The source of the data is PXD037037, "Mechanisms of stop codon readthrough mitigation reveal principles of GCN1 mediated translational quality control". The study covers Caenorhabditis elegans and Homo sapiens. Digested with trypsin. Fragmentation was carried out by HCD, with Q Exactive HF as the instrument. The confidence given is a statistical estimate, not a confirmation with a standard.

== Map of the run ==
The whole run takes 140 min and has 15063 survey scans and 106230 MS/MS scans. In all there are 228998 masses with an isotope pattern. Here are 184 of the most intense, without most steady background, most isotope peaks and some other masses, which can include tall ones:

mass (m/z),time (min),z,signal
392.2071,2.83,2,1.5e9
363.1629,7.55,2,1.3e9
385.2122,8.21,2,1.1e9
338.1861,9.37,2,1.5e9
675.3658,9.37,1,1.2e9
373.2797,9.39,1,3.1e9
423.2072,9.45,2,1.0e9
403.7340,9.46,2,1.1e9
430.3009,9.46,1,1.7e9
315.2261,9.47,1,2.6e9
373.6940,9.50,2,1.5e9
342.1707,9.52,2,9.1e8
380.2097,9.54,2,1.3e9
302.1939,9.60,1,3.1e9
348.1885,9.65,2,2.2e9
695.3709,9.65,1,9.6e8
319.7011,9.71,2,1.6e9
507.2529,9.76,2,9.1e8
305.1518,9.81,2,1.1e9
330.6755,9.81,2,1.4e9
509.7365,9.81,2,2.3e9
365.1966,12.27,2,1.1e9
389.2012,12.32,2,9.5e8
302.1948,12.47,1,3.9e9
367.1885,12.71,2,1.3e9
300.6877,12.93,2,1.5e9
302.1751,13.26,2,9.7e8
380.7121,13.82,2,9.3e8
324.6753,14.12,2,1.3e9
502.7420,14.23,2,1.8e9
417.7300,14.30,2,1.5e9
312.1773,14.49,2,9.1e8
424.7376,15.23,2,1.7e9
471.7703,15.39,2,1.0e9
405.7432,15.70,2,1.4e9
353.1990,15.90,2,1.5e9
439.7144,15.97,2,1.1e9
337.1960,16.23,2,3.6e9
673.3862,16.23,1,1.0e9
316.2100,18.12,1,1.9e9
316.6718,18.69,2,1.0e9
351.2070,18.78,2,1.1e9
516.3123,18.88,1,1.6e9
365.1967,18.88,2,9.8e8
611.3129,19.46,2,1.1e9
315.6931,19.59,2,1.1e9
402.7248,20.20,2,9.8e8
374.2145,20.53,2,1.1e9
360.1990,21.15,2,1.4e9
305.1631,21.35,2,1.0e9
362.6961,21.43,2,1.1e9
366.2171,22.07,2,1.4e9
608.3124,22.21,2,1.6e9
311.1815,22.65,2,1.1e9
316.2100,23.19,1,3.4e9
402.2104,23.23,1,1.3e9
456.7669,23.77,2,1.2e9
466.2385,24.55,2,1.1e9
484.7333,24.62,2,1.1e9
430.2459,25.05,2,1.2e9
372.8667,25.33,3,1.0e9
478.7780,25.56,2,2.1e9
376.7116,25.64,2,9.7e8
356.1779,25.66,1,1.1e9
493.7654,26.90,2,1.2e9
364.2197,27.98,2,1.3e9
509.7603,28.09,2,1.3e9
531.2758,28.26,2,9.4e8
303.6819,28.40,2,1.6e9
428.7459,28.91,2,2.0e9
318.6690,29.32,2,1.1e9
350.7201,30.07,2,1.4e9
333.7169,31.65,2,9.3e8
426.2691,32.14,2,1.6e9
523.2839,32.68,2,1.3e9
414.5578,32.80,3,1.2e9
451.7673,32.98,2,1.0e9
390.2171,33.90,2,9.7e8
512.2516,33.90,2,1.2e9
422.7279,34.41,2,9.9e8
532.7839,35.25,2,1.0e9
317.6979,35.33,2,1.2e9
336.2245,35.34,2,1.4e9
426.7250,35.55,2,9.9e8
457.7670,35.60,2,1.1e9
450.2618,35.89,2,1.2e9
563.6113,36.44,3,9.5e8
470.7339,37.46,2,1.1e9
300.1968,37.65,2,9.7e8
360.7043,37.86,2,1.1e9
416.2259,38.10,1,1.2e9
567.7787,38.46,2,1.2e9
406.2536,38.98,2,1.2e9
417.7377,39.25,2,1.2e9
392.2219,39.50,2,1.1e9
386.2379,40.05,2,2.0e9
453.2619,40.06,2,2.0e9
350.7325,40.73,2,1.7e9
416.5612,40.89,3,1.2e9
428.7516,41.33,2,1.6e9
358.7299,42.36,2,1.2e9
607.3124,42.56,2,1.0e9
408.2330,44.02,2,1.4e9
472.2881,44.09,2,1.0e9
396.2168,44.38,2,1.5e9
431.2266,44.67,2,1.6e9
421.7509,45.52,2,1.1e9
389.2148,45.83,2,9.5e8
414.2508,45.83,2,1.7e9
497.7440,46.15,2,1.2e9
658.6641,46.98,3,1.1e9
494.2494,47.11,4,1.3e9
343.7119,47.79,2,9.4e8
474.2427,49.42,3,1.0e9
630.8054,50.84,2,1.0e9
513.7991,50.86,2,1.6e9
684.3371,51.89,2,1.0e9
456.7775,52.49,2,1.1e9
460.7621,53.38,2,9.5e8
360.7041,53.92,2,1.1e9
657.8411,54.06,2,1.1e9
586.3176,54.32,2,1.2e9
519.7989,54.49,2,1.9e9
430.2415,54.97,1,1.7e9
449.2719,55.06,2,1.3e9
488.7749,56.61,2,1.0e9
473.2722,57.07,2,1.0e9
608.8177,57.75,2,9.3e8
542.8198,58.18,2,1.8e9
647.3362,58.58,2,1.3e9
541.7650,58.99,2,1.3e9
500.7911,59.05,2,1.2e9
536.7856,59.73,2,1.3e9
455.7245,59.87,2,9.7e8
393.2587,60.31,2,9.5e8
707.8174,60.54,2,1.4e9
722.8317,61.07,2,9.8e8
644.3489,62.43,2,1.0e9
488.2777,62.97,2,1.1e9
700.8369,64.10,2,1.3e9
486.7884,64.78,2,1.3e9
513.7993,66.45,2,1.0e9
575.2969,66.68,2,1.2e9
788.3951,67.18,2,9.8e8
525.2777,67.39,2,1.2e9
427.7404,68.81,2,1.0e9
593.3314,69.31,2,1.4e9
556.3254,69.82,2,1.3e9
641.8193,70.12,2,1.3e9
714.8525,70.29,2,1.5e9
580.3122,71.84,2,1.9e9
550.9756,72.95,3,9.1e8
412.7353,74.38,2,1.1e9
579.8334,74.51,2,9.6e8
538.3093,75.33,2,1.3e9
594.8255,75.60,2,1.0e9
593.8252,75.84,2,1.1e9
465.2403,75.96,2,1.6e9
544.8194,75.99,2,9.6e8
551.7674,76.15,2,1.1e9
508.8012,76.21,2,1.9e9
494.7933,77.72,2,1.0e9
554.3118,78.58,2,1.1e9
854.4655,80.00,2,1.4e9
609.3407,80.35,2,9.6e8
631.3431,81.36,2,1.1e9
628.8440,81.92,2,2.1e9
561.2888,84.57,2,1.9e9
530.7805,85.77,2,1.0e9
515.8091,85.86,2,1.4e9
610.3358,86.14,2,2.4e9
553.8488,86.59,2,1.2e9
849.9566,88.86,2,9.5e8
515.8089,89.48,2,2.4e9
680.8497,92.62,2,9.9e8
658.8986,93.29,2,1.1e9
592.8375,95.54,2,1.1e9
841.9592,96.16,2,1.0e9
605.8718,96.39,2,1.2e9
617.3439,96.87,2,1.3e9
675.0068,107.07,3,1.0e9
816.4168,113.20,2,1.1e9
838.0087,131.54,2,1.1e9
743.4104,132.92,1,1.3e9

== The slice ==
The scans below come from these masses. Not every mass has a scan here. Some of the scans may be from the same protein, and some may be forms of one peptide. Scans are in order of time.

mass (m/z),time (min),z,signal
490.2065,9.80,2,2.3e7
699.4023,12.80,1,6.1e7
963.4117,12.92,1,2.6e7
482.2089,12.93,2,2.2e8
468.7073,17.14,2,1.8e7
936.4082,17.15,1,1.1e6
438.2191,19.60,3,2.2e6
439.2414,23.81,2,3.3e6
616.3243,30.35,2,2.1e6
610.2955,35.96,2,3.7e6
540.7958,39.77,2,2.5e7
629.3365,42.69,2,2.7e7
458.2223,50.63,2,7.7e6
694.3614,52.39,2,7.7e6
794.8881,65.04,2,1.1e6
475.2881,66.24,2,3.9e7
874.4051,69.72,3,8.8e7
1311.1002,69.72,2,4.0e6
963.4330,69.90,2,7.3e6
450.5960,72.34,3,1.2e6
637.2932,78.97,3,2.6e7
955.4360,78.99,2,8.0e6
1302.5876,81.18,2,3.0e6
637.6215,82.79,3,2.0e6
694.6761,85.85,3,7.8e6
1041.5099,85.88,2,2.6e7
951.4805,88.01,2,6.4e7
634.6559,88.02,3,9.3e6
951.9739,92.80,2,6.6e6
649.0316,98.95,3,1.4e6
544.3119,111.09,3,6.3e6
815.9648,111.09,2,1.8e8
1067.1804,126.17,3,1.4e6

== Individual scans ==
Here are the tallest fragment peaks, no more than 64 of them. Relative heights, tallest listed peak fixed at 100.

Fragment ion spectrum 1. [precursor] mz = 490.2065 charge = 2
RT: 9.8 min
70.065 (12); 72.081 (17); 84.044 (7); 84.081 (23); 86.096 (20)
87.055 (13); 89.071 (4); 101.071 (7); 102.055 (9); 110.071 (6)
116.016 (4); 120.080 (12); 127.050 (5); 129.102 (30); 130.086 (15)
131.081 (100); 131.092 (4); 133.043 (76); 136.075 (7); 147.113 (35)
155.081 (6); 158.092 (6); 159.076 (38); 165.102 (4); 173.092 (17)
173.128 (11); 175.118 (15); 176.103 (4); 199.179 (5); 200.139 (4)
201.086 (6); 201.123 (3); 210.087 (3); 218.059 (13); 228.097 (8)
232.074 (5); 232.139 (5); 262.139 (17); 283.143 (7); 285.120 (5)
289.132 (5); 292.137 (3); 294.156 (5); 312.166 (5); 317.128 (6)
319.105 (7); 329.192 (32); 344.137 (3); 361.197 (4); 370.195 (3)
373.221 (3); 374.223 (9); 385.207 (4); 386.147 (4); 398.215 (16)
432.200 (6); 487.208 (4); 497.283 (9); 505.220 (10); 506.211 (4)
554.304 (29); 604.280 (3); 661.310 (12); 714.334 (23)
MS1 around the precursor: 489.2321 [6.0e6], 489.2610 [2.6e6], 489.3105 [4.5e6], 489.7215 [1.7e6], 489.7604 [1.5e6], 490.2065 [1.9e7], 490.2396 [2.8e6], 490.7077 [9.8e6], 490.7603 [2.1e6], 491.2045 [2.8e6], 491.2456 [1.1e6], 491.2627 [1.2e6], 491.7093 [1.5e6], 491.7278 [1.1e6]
Sequences that fit:
  SAC[+57.0215]GVC[+57.0215]P[+15.9949]GR (weak)
Fragment ions:
70.065 imm. P
72.081 imm. V
131.081 a2
133.043 imm. C(cam)
158.092 y1-17
159.076 b2
175.118 y1
232.139 y2
317.128 int(C[+57.0215]GV)
319.105 b3
487.208 y4-18
505.220 y4
604.280 y5
661.310 y6

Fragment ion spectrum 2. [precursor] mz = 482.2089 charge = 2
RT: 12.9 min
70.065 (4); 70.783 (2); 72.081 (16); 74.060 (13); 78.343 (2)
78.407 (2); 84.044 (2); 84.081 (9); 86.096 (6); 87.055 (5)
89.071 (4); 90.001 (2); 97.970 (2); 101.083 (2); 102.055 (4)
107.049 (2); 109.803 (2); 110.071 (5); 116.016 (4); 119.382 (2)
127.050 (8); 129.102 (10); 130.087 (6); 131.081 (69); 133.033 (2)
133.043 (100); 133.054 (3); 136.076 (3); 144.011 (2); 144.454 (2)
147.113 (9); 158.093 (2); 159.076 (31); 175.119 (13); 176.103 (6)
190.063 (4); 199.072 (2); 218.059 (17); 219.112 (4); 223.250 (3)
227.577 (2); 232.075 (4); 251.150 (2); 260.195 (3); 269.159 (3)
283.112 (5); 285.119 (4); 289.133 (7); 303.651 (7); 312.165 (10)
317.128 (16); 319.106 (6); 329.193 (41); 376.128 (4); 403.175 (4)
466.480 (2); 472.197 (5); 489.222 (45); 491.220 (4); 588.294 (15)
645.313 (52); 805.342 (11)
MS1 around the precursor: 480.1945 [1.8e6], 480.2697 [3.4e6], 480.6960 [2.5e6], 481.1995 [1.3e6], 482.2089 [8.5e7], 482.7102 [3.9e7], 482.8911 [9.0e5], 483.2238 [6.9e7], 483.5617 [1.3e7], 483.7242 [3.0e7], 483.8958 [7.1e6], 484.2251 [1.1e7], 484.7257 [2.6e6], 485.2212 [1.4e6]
Sequences that fit:
  SAC[+57.0215]GVC[+57.0215]PGR (very strong)
Fragment ions:
70.065 imm. P
72.081 imm. V
131.081 a2
133.043 imm. C(cam)
158.093 y1-17
159.076 b2
175.119 y1
190.063 int(C[+57.0215]G-28)
218.059 int(C[+57.0215]G)
232.075 int(AC[+57.0215])
312.165 y3-17
317.128 int(C[+57.0215]GV)
319.106 b3
329.193 y3
376.128 b4
403.175 y7^2
472.197 y4-17
489.222 y4
588.294 y5
645.313 y6
805.342 y7

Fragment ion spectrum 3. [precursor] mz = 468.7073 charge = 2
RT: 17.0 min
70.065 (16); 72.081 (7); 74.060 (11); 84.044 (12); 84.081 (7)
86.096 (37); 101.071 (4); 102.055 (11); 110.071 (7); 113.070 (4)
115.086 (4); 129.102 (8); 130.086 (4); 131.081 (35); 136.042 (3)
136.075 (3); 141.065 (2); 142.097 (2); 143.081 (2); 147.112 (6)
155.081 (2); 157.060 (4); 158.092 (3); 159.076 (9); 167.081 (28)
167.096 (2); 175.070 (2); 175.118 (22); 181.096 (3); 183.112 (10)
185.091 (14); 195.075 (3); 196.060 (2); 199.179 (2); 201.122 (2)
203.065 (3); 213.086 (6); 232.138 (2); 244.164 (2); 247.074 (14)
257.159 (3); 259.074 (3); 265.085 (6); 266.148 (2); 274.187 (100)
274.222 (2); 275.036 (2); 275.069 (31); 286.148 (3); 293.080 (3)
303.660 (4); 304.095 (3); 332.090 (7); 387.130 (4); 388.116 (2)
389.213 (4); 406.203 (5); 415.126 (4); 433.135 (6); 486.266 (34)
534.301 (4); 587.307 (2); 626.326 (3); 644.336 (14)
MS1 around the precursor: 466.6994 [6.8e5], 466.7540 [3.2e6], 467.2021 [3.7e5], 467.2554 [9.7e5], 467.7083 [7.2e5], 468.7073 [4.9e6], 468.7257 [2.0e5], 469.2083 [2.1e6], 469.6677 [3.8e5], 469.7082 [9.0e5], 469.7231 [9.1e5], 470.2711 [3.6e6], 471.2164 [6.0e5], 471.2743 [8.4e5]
Sequences that fit:
  EM[+31.9898]GTPDVR (strong)
Fragment ions:
70.065 imm. P
72.081 imm. V
74.060 imm. T
84.044 imm. E-18
102.055 a1
131.081 int(GT-28)
141.065 int(GT-18)
158.092 y1-17
159.076 int(GT)
175.118 y1
185.091 int(PD-28)
213.086 int(PD)
257.159 y2-17
265.085 a2
274.187 y2
275.069 b2-18
293.080 b2
332.090 b3-18
389.213 y3
433.135 b4-18
486.266 y4
626.326 y6-18
644.336 y6

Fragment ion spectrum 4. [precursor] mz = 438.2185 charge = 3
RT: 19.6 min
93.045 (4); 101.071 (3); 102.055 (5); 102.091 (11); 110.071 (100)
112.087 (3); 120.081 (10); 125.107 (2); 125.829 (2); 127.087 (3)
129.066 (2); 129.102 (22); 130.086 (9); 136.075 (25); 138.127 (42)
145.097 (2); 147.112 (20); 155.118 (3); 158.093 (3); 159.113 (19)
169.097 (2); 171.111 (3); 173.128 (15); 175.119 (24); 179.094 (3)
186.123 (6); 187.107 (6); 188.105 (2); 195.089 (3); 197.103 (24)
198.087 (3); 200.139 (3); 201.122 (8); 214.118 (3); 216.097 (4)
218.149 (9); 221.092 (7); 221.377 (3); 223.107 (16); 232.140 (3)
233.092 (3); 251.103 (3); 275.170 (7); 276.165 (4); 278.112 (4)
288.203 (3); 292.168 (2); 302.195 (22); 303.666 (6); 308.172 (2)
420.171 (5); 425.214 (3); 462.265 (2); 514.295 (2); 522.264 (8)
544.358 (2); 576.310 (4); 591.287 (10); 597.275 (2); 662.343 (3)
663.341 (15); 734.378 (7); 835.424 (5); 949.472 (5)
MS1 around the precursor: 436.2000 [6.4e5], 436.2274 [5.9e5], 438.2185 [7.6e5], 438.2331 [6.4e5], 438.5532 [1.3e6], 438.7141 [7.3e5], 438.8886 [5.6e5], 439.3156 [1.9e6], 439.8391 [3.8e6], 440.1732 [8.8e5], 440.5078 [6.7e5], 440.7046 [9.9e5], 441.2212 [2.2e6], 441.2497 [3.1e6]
Sequences that fit:
  LSYNTASNK[+58.0055]TR (moderate)
Fragment ions:
112.087 imm. R-17
136.075 imm. Y
158.093 y1-17
173.128 a2
175.119 y1
201.122 b2
276.165 y2
462.265 y3
576.310 y4
591.287 y10-18^2
663.341 y5
734.378 y6
835.424 y7
949.472 y8

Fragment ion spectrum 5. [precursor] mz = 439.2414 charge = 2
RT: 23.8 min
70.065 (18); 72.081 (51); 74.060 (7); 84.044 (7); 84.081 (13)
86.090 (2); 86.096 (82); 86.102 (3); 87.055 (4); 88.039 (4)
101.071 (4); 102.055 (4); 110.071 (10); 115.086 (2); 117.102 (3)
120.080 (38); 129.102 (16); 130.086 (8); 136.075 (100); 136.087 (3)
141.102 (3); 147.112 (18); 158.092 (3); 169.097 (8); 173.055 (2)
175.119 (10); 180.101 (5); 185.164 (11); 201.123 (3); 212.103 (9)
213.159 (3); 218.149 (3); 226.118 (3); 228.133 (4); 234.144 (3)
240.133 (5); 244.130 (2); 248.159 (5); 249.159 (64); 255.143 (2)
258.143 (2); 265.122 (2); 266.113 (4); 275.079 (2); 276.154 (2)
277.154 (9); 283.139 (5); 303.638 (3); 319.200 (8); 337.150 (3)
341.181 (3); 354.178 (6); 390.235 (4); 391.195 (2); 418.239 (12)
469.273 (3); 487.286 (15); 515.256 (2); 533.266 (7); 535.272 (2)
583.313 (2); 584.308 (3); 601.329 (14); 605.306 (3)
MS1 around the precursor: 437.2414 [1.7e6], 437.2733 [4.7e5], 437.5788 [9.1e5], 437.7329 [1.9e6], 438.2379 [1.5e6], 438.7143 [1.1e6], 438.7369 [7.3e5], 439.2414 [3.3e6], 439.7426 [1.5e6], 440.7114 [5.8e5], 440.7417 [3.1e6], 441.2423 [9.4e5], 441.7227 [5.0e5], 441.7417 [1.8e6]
Sequences that fit:
  YINPAATK (very strong)
Fragment ions:
70.065 imm. P
74.060 imm. T
84.081 imm. K-17
86.096 imm. L/I
87.055 imm. N
129.102 y1-18
130.086 y1-17
136.075 imm. Y
141.102 int(PA-28)
147.112 y1
169.097 int(PA)
212.103 int(NP)
226.118 int(AAT-18)
228.133 int(IN)
240.133 int(PAA)
244.130 int(AAT)
248.159 y2
249.159 a2
277.154 b2
283.139 int(NPA)
319.200 y3
341.181 int(PAAT)
354.178 int(NPAA)
390.235 y4
391.195 b3
469.273 y5-18
487.286 y5
583.313 y6-18
584.308 y6-17
601.329 y6

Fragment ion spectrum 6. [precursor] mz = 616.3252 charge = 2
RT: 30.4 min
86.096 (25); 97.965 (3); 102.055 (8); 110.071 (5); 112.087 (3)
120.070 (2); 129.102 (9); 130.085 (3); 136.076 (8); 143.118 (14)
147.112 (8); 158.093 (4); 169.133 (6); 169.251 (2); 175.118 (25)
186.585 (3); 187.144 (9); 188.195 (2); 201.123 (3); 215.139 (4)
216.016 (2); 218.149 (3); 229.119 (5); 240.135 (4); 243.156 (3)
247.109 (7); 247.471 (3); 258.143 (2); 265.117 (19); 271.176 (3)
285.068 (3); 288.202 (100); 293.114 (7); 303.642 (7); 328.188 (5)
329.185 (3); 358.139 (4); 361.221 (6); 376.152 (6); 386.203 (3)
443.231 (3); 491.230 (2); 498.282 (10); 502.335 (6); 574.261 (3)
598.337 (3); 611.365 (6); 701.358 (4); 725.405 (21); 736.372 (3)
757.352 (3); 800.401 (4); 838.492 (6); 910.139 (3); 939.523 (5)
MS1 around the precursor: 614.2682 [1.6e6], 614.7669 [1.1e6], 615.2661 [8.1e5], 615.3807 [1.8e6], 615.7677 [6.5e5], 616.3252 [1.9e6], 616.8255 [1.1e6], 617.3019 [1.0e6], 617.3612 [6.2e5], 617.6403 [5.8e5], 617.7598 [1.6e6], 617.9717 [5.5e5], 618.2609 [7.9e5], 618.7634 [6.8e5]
Sequences that fit:
  EYTINIHK[+58.0055]R (moderate)
Fragment ions:
86.096 imm. L/I
102.055 a1
110.071 imm. H
112.087 imm. R-17
136.076 imm. Y
158.093 y1-17
175.118 y1
265.117 a2
293.114 b2
329.185 int(TIN)
361.221 y2
376.152 b3-18
498.282 y3
611.365 y4
725.405 y5
838.492 y6
939.523 y7

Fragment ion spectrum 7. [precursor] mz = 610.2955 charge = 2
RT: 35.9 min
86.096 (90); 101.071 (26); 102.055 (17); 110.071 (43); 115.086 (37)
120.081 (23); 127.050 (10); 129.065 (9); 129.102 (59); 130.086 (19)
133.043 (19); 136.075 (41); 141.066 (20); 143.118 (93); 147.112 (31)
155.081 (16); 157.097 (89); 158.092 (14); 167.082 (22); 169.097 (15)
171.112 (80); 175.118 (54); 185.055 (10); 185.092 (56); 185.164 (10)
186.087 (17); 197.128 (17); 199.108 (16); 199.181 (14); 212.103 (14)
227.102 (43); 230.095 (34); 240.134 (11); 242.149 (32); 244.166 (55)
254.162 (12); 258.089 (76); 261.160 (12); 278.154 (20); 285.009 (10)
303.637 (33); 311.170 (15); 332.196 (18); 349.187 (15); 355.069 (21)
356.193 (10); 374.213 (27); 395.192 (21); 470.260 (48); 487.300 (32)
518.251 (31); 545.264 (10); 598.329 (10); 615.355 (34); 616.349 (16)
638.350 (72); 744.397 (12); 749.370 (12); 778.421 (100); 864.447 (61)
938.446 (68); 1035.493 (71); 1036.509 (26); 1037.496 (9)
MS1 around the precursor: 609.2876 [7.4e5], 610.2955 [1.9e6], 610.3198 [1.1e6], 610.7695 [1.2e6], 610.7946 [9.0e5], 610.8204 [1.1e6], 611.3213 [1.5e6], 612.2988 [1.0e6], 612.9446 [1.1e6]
Sequences that fit:
  PSPC[+57.0215]YQLAQR (very strong)
Fragment ions:
86.096 imm. L/I
101.071 imm. Q
133.043 imm. C(cam)
136.075 imm. Y
157.097 a2
158.092 y1-17
167.082 b2-18
175.118 y1
185.092 b2
374.213 y3
487.300 y4
518.251 y8^2
598.329 y5-17
615.355 y5
778.421 y6
938.446 y7
1035.493 y8

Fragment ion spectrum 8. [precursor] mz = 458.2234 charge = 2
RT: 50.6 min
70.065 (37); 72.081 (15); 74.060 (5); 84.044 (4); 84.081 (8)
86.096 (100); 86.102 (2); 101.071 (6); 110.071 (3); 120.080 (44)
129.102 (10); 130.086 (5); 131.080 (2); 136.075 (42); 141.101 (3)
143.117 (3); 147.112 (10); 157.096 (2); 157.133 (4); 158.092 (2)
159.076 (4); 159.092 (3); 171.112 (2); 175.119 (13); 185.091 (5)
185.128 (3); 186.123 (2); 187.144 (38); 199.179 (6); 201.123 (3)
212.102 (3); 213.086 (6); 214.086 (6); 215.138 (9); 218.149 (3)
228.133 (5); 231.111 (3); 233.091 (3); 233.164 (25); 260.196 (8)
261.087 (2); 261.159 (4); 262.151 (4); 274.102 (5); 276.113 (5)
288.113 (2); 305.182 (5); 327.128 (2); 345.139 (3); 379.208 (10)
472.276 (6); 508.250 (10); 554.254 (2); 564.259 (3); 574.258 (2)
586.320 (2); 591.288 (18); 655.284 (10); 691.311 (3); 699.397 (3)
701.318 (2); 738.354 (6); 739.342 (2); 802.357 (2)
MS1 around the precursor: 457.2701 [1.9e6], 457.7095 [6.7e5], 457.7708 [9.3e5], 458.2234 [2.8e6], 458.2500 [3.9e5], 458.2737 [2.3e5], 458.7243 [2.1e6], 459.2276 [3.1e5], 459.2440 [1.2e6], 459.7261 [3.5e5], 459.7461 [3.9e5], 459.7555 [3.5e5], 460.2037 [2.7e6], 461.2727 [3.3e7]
Sequences that fit:
  LFM[+15.9949]EGFR (very strong)
Fragment ions:
84.044 imm. E-18
86.096 imm. L/I
120.080 imm. F
158.092 y1-17
175.119 y1
233.164 a2
261.159 b2
379.208 y3
508.250 y4
591.288 y5-64
655.284 y5
738.354 y6-64
802.357 y6

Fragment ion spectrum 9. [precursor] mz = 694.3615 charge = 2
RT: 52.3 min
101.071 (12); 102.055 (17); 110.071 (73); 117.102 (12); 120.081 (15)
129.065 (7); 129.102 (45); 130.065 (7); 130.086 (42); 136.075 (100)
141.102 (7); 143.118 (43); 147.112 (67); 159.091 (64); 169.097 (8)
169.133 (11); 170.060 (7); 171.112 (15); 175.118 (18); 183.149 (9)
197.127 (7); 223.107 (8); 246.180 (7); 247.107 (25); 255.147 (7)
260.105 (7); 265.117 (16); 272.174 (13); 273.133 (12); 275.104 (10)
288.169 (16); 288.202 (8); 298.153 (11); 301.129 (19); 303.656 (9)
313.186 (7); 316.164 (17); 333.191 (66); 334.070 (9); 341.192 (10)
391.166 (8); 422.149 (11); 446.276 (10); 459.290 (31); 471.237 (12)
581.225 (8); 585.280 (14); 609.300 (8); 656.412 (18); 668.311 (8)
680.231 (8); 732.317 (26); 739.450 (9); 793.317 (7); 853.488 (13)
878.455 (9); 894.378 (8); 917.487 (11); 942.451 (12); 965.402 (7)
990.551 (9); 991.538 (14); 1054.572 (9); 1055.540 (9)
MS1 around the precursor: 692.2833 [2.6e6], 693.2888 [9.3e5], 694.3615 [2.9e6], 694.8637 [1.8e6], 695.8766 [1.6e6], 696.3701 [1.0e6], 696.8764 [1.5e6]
Sequences that fit:
  AVYHNM[+15.9949]PLIWK (very strong)
Fragment ions:
110.071 imm. H
129.102 y1-18
130.086 y1-17
136.075 imm. Y
143.118 a2
147.112 y1
159.091 imm. W
171.112 b2
273.133 int(YH-28)
301.129 int(YH)
316.164 b3-18
333.191 y2
446.276 y3
471.237 b4
585.280 b5
609.300 y9^2
656.412 y5
668.311 b6-64
732.317 b6
739.450 y6-64
853.488 y7-64
878.455 b8-64
917.487 y7
942.451 b8
990.551 y8-64
991.538 b9-64
1055.540 b9

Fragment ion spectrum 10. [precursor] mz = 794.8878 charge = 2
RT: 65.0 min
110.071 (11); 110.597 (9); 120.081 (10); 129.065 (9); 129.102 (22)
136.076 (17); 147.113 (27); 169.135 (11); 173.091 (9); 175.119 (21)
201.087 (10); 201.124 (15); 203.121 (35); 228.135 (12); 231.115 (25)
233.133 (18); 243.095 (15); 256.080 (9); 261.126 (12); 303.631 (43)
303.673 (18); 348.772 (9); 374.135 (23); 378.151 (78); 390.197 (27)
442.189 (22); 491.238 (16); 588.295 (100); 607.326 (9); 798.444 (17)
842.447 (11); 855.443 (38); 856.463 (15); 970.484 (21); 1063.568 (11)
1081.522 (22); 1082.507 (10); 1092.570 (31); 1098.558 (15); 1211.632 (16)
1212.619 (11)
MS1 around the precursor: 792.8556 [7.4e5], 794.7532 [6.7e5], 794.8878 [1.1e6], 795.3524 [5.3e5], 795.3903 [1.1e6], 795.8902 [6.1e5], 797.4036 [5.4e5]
Sequences that fit:
  MVM[+15.9949]IQDGPLPTGADK (very strong)
Fragment ions:
129.065 int(GA)
129.102 y1-18
147.113 y1
203.121 a2
231.115 b2
233.133 int(M[+15.9949]I-28)
261.126 int(M[+15.9949]I)
378.151 b3
390.197 y4
442.189 int(PTGAD)
491.238 b4
588.295 y6
798.444 y8
855.443 y9
970.484 y10
1081.522 b10-17
1098.558 y11
1211.632 y12

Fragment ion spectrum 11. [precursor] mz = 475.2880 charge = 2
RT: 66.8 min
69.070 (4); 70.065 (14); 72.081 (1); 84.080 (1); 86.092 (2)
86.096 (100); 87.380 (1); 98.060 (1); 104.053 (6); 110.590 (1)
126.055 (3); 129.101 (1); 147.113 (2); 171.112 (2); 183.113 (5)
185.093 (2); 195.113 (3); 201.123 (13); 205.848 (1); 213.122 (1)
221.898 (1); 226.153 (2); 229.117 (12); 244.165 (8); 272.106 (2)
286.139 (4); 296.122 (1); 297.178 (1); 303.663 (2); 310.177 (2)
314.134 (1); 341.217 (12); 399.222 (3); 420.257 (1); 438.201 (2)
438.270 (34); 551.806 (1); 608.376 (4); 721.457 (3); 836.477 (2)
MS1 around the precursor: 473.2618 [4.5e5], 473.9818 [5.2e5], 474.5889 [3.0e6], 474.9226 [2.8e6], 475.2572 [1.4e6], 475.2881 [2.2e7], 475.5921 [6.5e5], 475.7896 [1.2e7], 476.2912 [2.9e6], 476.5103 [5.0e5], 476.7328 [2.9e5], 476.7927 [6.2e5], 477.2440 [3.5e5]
Sequences that fit:
  IDIGLPPPK (very strong)
Fragment ions:
70.065 imm. P
84.080 imm. K-17
86.096 imm. L/I
129.101 y1-18
147.113 y1
171.112 int(IG)
195.113 int(PP)
201.123 a2
226.153 y2-18
229.117 b2
244.165 y2
286.139 int(DIG)
341.217 y3
399.222 b4
420.257 y4-18
438.270 y4
608.376 y6
721.457 y7
836.477 y8

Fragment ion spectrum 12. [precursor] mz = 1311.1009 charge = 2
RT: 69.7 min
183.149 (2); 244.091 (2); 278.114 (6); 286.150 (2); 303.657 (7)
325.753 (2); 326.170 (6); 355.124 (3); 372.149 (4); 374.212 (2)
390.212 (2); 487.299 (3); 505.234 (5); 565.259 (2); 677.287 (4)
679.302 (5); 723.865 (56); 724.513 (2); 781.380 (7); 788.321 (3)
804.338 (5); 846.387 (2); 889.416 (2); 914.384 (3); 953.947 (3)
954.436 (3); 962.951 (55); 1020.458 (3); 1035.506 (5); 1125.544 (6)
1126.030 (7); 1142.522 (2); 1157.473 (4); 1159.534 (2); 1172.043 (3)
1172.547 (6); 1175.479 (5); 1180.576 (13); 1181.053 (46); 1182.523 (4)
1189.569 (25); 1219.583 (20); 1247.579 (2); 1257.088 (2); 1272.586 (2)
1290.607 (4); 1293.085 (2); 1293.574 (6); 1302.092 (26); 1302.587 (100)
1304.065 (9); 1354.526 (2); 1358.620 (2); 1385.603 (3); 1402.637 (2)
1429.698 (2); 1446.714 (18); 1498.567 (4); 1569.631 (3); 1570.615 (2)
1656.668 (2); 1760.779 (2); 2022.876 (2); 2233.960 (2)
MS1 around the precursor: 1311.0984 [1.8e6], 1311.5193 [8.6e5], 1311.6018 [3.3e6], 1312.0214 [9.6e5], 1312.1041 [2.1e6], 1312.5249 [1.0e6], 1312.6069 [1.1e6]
Compared with scan 7, this peptide measures about 1401.61 Da heavier. The peaks in common include scan 7's y3, y4 and y8.
Sequences that fit:
  QDQPIDFSEDARPSPC[+57.0215]YQLAQR (very strong)
Fragment ions:
244.091 b2
286.150 y2-17
326.170 int(PID)
355.124 b3-17
372.149 b3
374.212 y3
487.299 y4
565.259 b5-17
679.302 b6-18
723.865 y12^2
781.380 y13^2
889.416 y15^2
914.384 b8-17
953.947 y16-18^2
954.436 y16-17^2
962.951 y16^2
1020.458 y17^2
1035.506 y8
1125.544 y19^2
1157.473 b10-18
1175.479 b10
1180.576 y20-18^2
1181.053 y20-17^2
1189.569 y20^2
1219.583 y10
1302.092 precursor-18^2
1302.587 precursor-17^2
1385.603 b12-17
1402.637 b12
1429.698 y12-17
1446.714 y12
1760.779 y15-17
2022.876 y17-17

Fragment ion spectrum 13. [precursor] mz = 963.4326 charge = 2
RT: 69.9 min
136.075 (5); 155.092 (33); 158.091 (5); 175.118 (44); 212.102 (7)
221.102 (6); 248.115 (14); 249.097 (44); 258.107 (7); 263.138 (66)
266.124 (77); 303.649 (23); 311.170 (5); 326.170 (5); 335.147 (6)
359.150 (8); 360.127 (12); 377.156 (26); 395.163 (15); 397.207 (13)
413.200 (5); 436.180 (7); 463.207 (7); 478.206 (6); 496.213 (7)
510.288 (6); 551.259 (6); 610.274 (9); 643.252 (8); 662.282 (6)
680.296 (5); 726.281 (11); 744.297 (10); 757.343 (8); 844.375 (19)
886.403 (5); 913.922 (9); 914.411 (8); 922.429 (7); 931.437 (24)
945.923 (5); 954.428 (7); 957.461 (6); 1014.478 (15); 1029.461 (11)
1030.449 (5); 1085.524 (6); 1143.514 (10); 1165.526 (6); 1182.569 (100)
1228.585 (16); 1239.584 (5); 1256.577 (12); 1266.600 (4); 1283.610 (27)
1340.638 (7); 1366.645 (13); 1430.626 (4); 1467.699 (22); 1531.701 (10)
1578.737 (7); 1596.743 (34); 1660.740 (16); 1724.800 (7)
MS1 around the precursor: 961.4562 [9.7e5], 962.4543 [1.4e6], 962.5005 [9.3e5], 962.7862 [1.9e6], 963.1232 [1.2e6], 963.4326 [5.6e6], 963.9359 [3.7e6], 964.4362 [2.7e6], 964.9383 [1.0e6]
Sequences that fit:
  HQETM[+15.9949]TPAGLSFFQC[+57.0215]R (very strong)
Fragment ions:
158.091 y1-17
175.118 y1
248.115 b2-18
249.097 b2-17
258.107 int(QE)
266.124 b2
335.147 y2
377.156 b3-18
395.163 b3
463.207 y3
478.206 b4-18
496.213 b4
610.274 y4
643.252 b5
680.296 b6-64
726.281 b6-18
744.297 b6
757.343 y5
844.375 y6
931.437 precursor-64^2
954.428 precursor-18^2
957.461 y7
1014.478 y8
1085.524 y9
1182.569 y10
1266.600 y11-17
1283.610 y11
1366.645 y12-64
1467.699 y13-64
1531.701 y13
1596.743 y14-64
1660.740 y14
1724.800 y15-64

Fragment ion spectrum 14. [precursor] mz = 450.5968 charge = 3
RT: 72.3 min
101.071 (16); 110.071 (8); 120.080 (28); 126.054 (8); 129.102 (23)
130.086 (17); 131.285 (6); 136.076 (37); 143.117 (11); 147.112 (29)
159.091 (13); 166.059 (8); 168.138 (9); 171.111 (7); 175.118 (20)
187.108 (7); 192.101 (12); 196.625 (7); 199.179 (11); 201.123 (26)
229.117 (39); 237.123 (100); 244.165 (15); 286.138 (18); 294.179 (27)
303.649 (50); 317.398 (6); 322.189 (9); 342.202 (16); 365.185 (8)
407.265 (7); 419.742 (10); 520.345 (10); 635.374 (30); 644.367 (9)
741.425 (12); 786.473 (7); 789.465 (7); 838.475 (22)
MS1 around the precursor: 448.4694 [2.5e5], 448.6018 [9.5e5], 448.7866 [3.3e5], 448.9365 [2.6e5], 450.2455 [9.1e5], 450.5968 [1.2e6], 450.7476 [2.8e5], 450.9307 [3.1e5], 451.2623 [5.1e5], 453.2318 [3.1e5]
Against scan 11, the neutral mass is about 400.21 Da heavier. Shared peaks include that scan's b2. Moved by the same mass: scan 11's y2 to 644.367 (y5 here), y3 to 741.425 (y6 here), y4 to 838.475 (y7 here).
Sequences that fit:
  IDIGLPPPK[+58.0055]VSR (moderate)
Fragment ions:
175.118 y1
201.123 a2
229.117 b2
286.138 int(DIG)
342.202 b3
419.742 y7^2
644.367 y5
741.425 y6
838.475 y7

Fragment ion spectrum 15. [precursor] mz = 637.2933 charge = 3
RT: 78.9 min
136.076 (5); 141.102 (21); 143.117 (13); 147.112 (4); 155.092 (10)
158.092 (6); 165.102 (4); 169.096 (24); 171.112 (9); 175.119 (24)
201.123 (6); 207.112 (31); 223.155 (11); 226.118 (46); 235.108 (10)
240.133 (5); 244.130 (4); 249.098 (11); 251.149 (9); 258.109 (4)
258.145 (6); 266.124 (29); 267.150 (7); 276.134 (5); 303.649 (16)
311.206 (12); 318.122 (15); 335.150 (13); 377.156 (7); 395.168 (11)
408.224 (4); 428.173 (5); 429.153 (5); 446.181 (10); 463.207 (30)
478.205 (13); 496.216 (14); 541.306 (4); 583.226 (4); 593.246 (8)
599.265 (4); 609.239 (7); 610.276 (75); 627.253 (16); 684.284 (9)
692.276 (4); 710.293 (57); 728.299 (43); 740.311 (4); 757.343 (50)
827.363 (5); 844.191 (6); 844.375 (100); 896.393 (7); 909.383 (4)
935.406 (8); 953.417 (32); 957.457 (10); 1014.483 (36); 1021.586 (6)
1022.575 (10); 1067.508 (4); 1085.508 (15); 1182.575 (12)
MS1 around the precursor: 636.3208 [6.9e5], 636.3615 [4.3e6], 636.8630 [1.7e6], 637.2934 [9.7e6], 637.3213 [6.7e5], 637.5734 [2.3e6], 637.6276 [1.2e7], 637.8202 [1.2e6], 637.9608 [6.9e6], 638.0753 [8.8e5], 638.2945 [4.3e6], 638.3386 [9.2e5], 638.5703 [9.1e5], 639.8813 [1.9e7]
Relative to scan 13, the neutral mass is about 15.99 Da lighter. Recurring here: that scan's y3, y4, y5, y6, y7, y8, y9 and y10. Moved by the same mass: that scan's b5 to 627.253, b6 to 728.299.
Sequences that fit:
  HQETMTPAGLSFFQC[+57.0215]R (very strong)
Fragment ions:
141.102 int(PA-28)
143.117 int(GL-28)
158.092 y1-17
169.096 int(PA)
171.112 int(GL)
175.119 y1
201.123 int(LS)
207.112 int(SF-28)
226.118 int(PAG)
235.108 int(SF)
240.133 int(GLS-18)
249.098 b2-17
258.109 int(QE)
258.145 int(GLS)
266.124 b2
276.134 int(FQ)
318.122 y2-17
335.150 y2
377.156 b3-18
395.168 b3
446.181 y3-17
463.207 y3
478.205 b4-18
496.216 b4
593.246 y4-17
609.239 b5-18
610.276 y4
627.253 b5
710.293 b6-18
728.299 b6
740.311 y5-17
757.343 y5
844.375 y6
896.393 b8
935.406 b9-18
953.417 b9
957.457 y7
1014.483 y8
1067.508 y9-18
1085.508 y9
1182.575 y10

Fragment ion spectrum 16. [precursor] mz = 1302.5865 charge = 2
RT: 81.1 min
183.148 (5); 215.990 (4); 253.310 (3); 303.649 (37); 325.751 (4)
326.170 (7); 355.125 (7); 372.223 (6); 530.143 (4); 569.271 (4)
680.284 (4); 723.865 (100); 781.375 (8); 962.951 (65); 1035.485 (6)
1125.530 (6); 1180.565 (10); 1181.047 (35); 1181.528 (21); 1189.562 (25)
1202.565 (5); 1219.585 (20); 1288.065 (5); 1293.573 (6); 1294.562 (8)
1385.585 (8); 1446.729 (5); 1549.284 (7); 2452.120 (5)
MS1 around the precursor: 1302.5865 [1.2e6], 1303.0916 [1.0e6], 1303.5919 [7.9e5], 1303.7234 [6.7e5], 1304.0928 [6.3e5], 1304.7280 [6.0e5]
Sequences that fit:
  QDQ[-17.0265]PIDFSEDARPSPC[+57.0215]YQLAQR (very weak)
  Q[-17.0265]DQPIDFSEDARPSPC[+57.0215]YQLAQR (very weak)
Fragment ions under the best match:
326.170 int(PID)
355.125 b3
680.284 b6
723.865 y12^2
781.375 y13^2
962.951 y16^2
1035.485 y8
1125.530 y19^2
1181.047 y20^2
1202.565 y10-17
1219.585 y10
1293.573 precursor-18^2
1385.585 b12
1446.729 y12

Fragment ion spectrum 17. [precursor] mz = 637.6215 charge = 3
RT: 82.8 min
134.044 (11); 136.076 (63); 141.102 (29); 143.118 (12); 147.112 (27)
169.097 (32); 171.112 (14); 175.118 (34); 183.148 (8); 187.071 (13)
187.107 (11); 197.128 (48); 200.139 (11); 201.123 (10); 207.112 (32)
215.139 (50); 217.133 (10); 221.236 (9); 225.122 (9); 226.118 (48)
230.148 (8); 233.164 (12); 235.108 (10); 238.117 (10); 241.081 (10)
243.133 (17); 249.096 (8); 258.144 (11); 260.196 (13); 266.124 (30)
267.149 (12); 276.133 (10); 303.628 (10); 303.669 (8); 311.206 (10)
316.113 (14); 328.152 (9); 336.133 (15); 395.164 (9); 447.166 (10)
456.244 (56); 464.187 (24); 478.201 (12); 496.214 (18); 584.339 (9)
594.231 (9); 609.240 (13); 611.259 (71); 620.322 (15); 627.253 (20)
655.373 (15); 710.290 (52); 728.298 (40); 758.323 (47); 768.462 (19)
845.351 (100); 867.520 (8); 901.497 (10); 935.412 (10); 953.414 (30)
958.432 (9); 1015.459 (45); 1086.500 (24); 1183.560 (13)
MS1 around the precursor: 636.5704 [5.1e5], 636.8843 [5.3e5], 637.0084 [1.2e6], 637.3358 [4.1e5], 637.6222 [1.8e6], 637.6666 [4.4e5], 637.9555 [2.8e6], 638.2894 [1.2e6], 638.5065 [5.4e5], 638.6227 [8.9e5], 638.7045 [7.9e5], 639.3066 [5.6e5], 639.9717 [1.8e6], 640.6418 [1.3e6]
Relative to scan 15, this peptide measures about 0.98 Da heavier. Recurring here: scan 15's b2, b3, b4, b5, b6, b9 and y1. Moved by the same mass: that scan's y3 to 464.187, y4 to 611.259, y5 to 758.323, y6 to 845.351, y7 to 958.432.
Sequences that fit:
  HQETMTPAGLSFFQ[+0.9840]C[+57.0215]R (very strong)
Fragment ions:
141.102 int(PA-28)
143.118 int(GL-28)
169.097 int(PA)
171.112 int(GL)
175.118 y1
201.123 int(LS)
207.112 int(SF-28)
226.118 int(PAG)
235.108 int(SF)
249.096 b2-17
258.144 int(GLS)
266.124 b2
395.164 b3
447.166 y3-17
464.187 y3
478.201 b4-18
496.214 b4
594.231 y4-17
609.240 b5-18
611.259 y4
627.253 b5
710.290 b6-18
728.298 b6
758.323 y5
845.351 y6
935.412 b9-18
953.414 b9
958.432 y7
1015.459 y8
1086.500 y9
1183.560 y10

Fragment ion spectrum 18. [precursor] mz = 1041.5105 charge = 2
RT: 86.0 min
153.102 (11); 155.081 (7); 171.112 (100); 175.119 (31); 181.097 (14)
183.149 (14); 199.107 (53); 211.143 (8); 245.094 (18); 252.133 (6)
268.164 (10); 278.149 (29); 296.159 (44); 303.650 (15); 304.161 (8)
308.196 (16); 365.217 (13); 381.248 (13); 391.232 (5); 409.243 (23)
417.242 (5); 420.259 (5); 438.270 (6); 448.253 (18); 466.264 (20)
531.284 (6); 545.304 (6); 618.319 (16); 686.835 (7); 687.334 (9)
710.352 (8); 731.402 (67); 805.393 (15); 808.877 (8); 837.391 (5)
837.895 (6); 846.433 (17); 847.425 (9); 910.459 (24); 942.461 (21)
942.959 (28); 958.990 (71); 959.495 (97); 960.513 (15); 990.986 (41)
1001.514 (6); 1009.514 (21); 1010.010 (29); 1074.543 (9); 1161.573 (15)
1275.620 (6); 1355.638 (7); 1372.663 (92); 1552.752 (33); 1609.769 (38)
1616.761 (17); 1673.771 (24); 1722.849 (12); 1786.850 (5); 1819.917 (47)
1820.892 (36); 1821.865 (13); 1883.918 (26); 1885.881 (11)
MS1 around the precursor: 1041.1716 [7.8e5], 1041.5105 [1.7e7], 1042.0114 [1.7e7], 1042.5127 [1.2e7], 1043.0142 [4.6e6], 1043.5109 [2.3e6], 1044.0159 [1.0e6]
Sequences that fit:
  TPPLGPM[+15.9949]PNSDIDLSNLER (very strong)
Fragment ions:
155.081 int(GP)
171.112 a2
175.119 y1
181.097 b2-18
183.149 int(PL-28)
199.107 b2
211.143 int(PL)
245.094 int(PM[+15.9949])
268.164 a3
278.149 b3-18
296.159 b3
304.161 y2
308.196 int(PPL)
365.217 int(PPLG)
381.248 a4
391.232 b4-18
409.243 b4
417.242 y3
438.270 a5
448.253 b5-18
466.264 b5
531.284 y4
545.304 b6-18
618.319 y5
686.835 y12^2
687.334 y12^2 isotope
710.352 b7
731.402 y6
805.393 y15-64^2
808.877 y14^2
837.391 y15^2
837.895 y15^2 isotope
846.433 y7
910.459 y17-64^2
942.461 y17^2
942.959 y17^2 isotope
958.990 y18-64^2
959.495 y18-64^2 isotope
990.986 y18^2
1009.514 precursor-64^2
1010.010 precursor-64^2 isotope
1074.543 y9
1161.573 y10
1275.620 y11
1355.638 y12-17
1372.663 y12
1552.752 y14-64
1609.769 y15-64
1616.761 y14
1673.771 y15
1722.849 y16-64
1786.850 y16
1819.917 y17-64
1883.918 y17

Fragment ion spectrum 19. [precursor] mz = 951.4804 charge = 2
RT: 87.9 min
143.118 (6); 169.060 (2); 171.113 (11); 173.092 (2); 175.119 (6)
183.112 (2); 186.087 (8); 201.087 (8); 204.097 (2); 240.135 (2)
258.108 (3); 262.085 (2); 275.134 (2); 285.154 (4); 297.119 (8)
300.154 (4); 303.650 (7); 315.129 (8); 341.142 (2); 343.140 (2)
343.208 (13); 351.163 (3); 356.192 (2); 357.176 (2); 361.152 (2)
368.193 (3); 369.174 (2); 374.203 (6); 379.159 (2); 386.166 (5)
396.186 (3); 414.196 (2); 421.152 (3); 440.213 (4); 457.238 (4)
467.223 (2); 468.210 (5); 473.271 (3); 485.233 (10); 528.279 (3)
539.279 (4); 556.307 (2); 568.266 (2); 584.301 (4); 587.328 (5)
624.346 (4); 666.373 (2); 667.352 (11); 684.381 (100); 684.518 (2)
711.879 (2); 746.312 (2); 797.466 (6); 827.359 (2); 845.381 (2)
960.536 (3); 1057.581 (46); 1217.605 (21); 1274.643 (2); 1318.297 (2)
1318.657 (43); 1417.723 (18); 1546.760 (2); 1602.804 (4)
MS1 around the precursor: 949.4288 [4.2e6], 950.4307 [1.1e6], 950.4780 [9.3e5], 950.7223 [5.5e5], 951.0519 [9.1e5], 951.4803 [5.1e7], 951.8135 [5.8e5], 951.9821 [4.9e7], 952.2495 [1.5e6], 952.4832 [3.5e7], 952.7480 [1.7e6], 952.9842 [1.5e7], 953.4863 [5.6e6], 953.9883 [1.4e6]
Sequences that fit:
  VAEGQVTC[+57.0215]PYLPPFPAR (very strong)
Fragment ions:
143.118 a2
171.113 b2
173.092 int(AE-28)
175.119 y1
186.087 int(GQ)
201.087 int(AE)
258.108 int(AEG)
262.085 int(TC[+57.0215])
285.154 int(GQV)
297.119 int(EGQ-18)
300.154 b3
315.129 int(EGQ)
343.140 int(VTC[+57.0215]-18)
343.208 y3
357.176 b4
361.152 int(VTC[+57.0215])
386.166 int(AEGQ)
414.196 int(EGQV)
421.152 int(C[+57.0215]PY)
457.238 a5
467.223 b5-18
468.210 b5-17
485.233 b5
556.307 a6
584.301 b6
587.328 y5
684.381 y6
797.466 y7
845.381 b8
960.536 y8
1057.581 y9
1217.605 y10
1318.657 y11
1417.723 y12
1602.804 y14

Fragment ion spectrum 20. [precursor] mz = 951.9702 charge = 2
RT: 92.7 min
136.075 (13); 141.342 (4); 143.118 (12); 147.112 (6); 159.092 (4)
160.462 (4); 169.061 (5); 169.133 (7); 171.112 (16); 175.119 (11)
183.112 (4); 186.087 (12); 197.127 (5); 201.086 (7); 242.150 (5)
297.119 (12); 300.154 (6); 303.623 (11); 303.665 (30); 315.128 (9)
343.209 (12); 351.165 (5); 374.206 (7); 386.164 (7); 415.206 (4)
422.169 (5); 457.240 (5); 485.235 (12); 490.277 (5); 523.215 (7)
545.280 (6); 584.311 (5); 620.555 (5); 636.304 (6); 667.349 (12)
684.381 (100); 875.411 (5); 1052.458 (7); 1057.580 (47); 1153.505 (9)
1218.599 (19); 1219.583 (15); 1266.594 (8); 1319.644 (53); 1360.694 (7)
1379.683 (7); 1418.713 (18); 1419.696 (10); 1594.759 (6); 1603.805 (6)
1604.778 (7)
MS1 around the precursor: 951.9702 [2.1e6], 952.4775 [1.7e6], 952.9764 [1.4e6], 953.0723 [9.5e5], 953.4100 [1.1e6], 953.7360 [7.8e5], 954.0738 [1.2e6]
Sequences that fit: unidentified

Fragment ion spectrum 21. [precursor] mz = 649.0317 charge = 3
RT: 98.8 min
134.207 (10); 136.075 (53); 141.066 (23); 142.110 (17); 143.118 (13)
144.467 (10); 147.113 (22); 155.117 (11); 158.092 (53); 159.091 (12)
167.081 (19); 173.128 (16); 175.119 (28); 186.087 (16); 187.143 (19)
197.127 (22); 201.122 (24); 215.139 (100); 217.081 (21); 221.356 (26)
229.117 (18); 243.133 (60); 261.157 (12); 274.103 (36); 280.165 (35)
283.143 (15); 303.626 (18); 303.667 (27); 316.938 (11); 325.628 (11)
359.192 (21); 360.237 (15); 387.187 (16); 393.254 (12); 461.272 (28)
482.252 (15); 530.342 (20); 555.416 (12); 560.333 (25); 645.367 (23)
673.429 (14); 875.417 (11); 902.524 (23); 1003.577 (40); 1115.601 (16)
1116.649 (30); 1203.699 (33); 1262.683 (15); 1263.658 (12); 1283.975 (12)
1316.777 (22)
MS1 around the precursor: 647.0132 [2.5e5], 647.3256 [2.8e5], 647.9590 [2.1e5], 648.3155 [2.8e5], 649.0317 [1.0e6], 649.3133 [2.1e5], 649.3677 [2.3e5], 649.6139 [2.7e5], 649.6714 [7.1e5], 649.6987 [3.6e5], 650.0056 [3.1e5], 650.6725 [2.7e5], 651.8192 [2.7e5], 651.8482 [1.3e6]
Sequences that fit:
  IESEGLLSLTTQLVK[+57.0215]EK (moderate)
Fragment ions:
147.113 y1
215.139 a2
243.133 b2
274.103 int(SEG)
387.187 int(SEGL)
461.272 y3
560.333 y4
673.429 y5
902.524 y7
1003.577 y8
1116.649 y9
1203.699 y10
1316.777 y11

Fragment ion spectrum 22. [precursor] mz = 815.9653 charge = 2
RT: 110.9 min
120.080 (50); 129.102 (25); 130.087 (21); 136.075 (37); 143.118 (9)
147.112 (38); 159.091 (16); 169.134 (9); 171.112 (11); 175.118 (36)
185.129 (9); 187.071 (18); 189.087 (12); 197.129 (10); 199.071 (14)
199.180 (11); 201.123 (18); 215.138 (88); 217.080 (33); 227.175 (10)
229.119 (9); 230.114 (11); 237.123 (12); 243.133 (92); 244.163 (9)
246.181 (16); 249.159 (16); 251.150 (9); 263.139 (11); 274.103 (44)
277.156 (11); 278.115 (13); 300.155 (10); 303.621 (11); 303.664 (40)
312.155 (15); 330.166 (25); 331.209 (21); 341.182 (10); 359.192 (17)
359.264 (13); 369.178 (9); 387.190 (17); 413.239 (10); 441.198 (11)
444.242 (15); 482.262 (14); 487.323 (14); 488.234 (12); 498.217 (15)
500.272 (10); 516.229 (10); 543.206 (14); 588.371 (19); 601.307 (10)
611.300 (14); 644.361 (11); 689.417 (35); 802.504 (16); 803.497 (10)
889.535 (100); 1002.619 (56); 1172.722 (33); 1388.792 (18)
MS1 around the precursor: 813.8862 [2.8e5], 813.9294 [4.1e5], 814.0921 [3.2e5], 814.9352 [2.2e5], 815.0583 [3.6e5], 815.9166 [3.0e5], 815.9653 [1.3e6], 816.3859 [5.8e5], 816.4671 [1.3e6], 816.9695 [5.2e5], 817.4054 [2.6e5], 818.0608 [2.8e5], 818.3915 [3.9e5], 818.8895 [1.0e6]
Sequences that fit:
  IESEGLLSLTTQLVK (very strong)
Fragment ions:
129.102 y1-18
130.087 y1-17
143.118 int(GL-28)
147.112 y1
171.112 int(GL)
187.071 int(EG)
189.087 int(ES-28)
199.071 int(ES-18)
199.180 int(LL-28)
201.123 int(LS)
215.138 a2
217.080 int(ES)
227.175 int(LL)
230.114 int(TQ)
243.133 b2
246.181 y2
274.103 int(SEG)
300.155 int(EGL)
312.155 b3-18
330.166 b3
359.264 y3
387.190 int(SEGL)
413.239 int(EGLL)
441.198 b4-18
444.242 int(LTTQ)
487.323 y4
488.234 a5
498.217 b5-18
516.229 b5
588.371 y5
611.300 b6-18
689.417 y6
802.504 y7
889.535 y8
1002.619 y9
1172.722 y11
1388.792 y13

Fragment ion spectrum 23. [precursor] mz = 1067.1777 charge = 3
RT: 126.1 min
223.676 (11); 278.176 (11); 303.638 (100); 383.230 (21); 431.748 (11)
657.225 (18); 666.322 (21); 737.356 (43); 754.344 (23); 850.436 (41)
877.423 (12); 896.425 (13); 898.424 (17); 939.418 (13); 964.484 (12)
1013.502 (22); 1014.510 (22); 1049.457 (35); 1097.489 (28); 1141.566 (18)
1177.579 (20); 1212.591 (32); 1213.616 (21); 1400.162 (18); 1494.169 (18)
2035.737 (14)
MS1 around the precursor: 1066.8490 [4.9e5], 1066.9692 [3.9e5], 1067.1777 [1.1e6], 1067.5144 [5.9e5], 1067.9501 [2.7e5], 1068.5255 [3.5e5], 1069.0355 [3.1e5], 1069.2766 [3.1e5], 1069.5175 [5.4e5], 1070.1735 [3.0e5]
Sequences that fit:
  VLSTNTDDN[+0.9840]IGGAHFTETLAQYLASEFQR (weak)
  VLSTN[+0.9840]TDDNIGGAHFTETLAQYLASEFQR (very weak)
  VLSTNTDDNIGGAHFTETLAQYLASEFQR at M+1 (very weak)
Fragment ions under the best match:
383.230 b4-18
666.322 y5
737.356 y6
850.436 y7
1013.502 y8
1014.510 y8 isotope
1141.566 y9
1177.579 y21^2
1212.591 y10
1400.162 y25^2
1494.169 y27^2

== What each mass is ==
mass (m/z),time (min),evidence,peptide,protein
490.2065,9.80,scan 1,SAC[+57.0215]GVC[+57.0215]P[+15.9949]GR (uncertain),"RPL34, if the peptide is right"
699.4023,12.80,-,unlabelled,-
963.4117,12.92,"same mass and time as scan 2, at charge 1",SAC[+57.0215]GVC[+57.0215]PGR,RPL34
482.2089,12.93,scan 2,SAC[+57.0215]GVC[+57.0215]PGR,RPL34
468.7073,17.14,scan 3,EM[+31.9898]GTPDVR,RPL31
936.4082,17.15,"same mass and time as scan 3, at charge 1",EM[+31.9898]GTPDVR,RPL31
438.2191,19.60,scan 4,LSYNTASNK[+58.0055]TR (uncertain),"RPL34, if the peptide is right"
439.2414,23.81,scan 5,YINPAATK,PPIL2
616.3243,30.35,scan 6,EYTINIHK[+58.0055]R (uncertain),"RPL31, if the peptide is right"
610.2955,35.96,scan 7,PSPC[+57.0215]YQLAQR,MRPL38
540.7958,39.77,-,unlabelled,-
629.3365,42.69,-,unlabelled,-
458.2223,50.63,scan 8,LFM[+15.9949]EGFR,LIN28B
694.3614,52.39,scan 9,AVYHNM[+15.9949]PLIWK,MRPS27
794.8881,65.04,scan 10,MVM[+15.9949]IQDGPLPTGADK,FUBP3
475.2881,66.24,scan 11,IDIGLPPPK,MRPL38
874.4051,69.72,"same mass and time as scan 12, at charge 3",QDQPIDFSEDARPSPC[+57.0215]YQLAQR,MRPL38
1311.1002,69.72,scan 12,QDQPIDFSEDARPSPC[+57.0215]YQLAQR,MRPL38
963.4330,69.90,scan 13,HQETM[+15.9949]TPAGLSFFQC[+57.0215]R,MRPL38
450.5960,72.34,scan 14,IDIGLPPPK[+58.0055]VSR (uncertain),"MRPL38, if the peptide is right"
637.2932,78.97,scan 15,HQETMTPAGLSFFQC[+57.0215]R,MRPL38
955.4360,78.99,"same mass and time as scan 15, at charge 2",HQETMTPAGLSFFQC[+57.0215]R,MRPL38
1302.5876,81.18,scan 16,QDQ[-17.0265]PIDFSEDARPSPC[+57.0215]YQLAQR (only a guess),"MRPL38, if the peptide is right"
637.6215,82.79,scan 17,HQETMTPAGLSFFQ[+0.9840]C[+57.0215]R,MRPL38
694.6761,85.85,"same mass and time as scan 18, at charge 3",TPPLGPM[+15.9949]PNSDIDLSNLER,MRPL38
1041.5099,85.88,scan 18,TPPLGPM[+15.9949]PNSDIDLSNLER,MRPL38
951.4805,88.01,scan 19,VAEGQVTC[+57.0215]PYLPPFPAR,MRPL38
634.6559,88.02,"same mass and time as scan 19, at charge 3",VAEGQVTC[+57.0215]PYLPPFPAR,MRPL38
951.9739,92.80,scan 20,unlabelled,-
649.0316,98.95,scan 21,IESEGLLSLTTQLVK[+57.0215]EK (uncertain),"MRPS27, if the peptide is right"
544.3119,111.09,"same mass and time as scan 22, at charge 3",IESEGLLSLTTQLVK,MRPS27
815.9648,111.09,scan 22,IESEGLLSLTTQLVK,MRPS27
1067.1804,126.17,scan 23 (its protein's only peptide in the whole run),VLSTNTDDN[+0.9840]IGGAHFTETLAQYLASEFQR (uncertain),"HSPA14, if the peptide is right (rests on one peptide)"

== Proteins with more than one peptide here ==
- Scans 7, 11, 12, 13, 15, 17, 18 and 19: 6 peptides of Large ribosomal subunit protein mL38 (MRPL38, Q96DV4, Homo sapiens). These scans cover residues 29-47, 88-96, 245-261, 275-296 and 307-322 of its 380 residues. Scans 14 and 16 may belong here too.
- Scans 9 and 22: 2 peptides of Small ribosomal subunit protein mS27 (MRPS27, Q92552, Homo sapiens). These scans cover residues 242-252 and 347-361 of its 414 residues. Scan 21 may belong here too.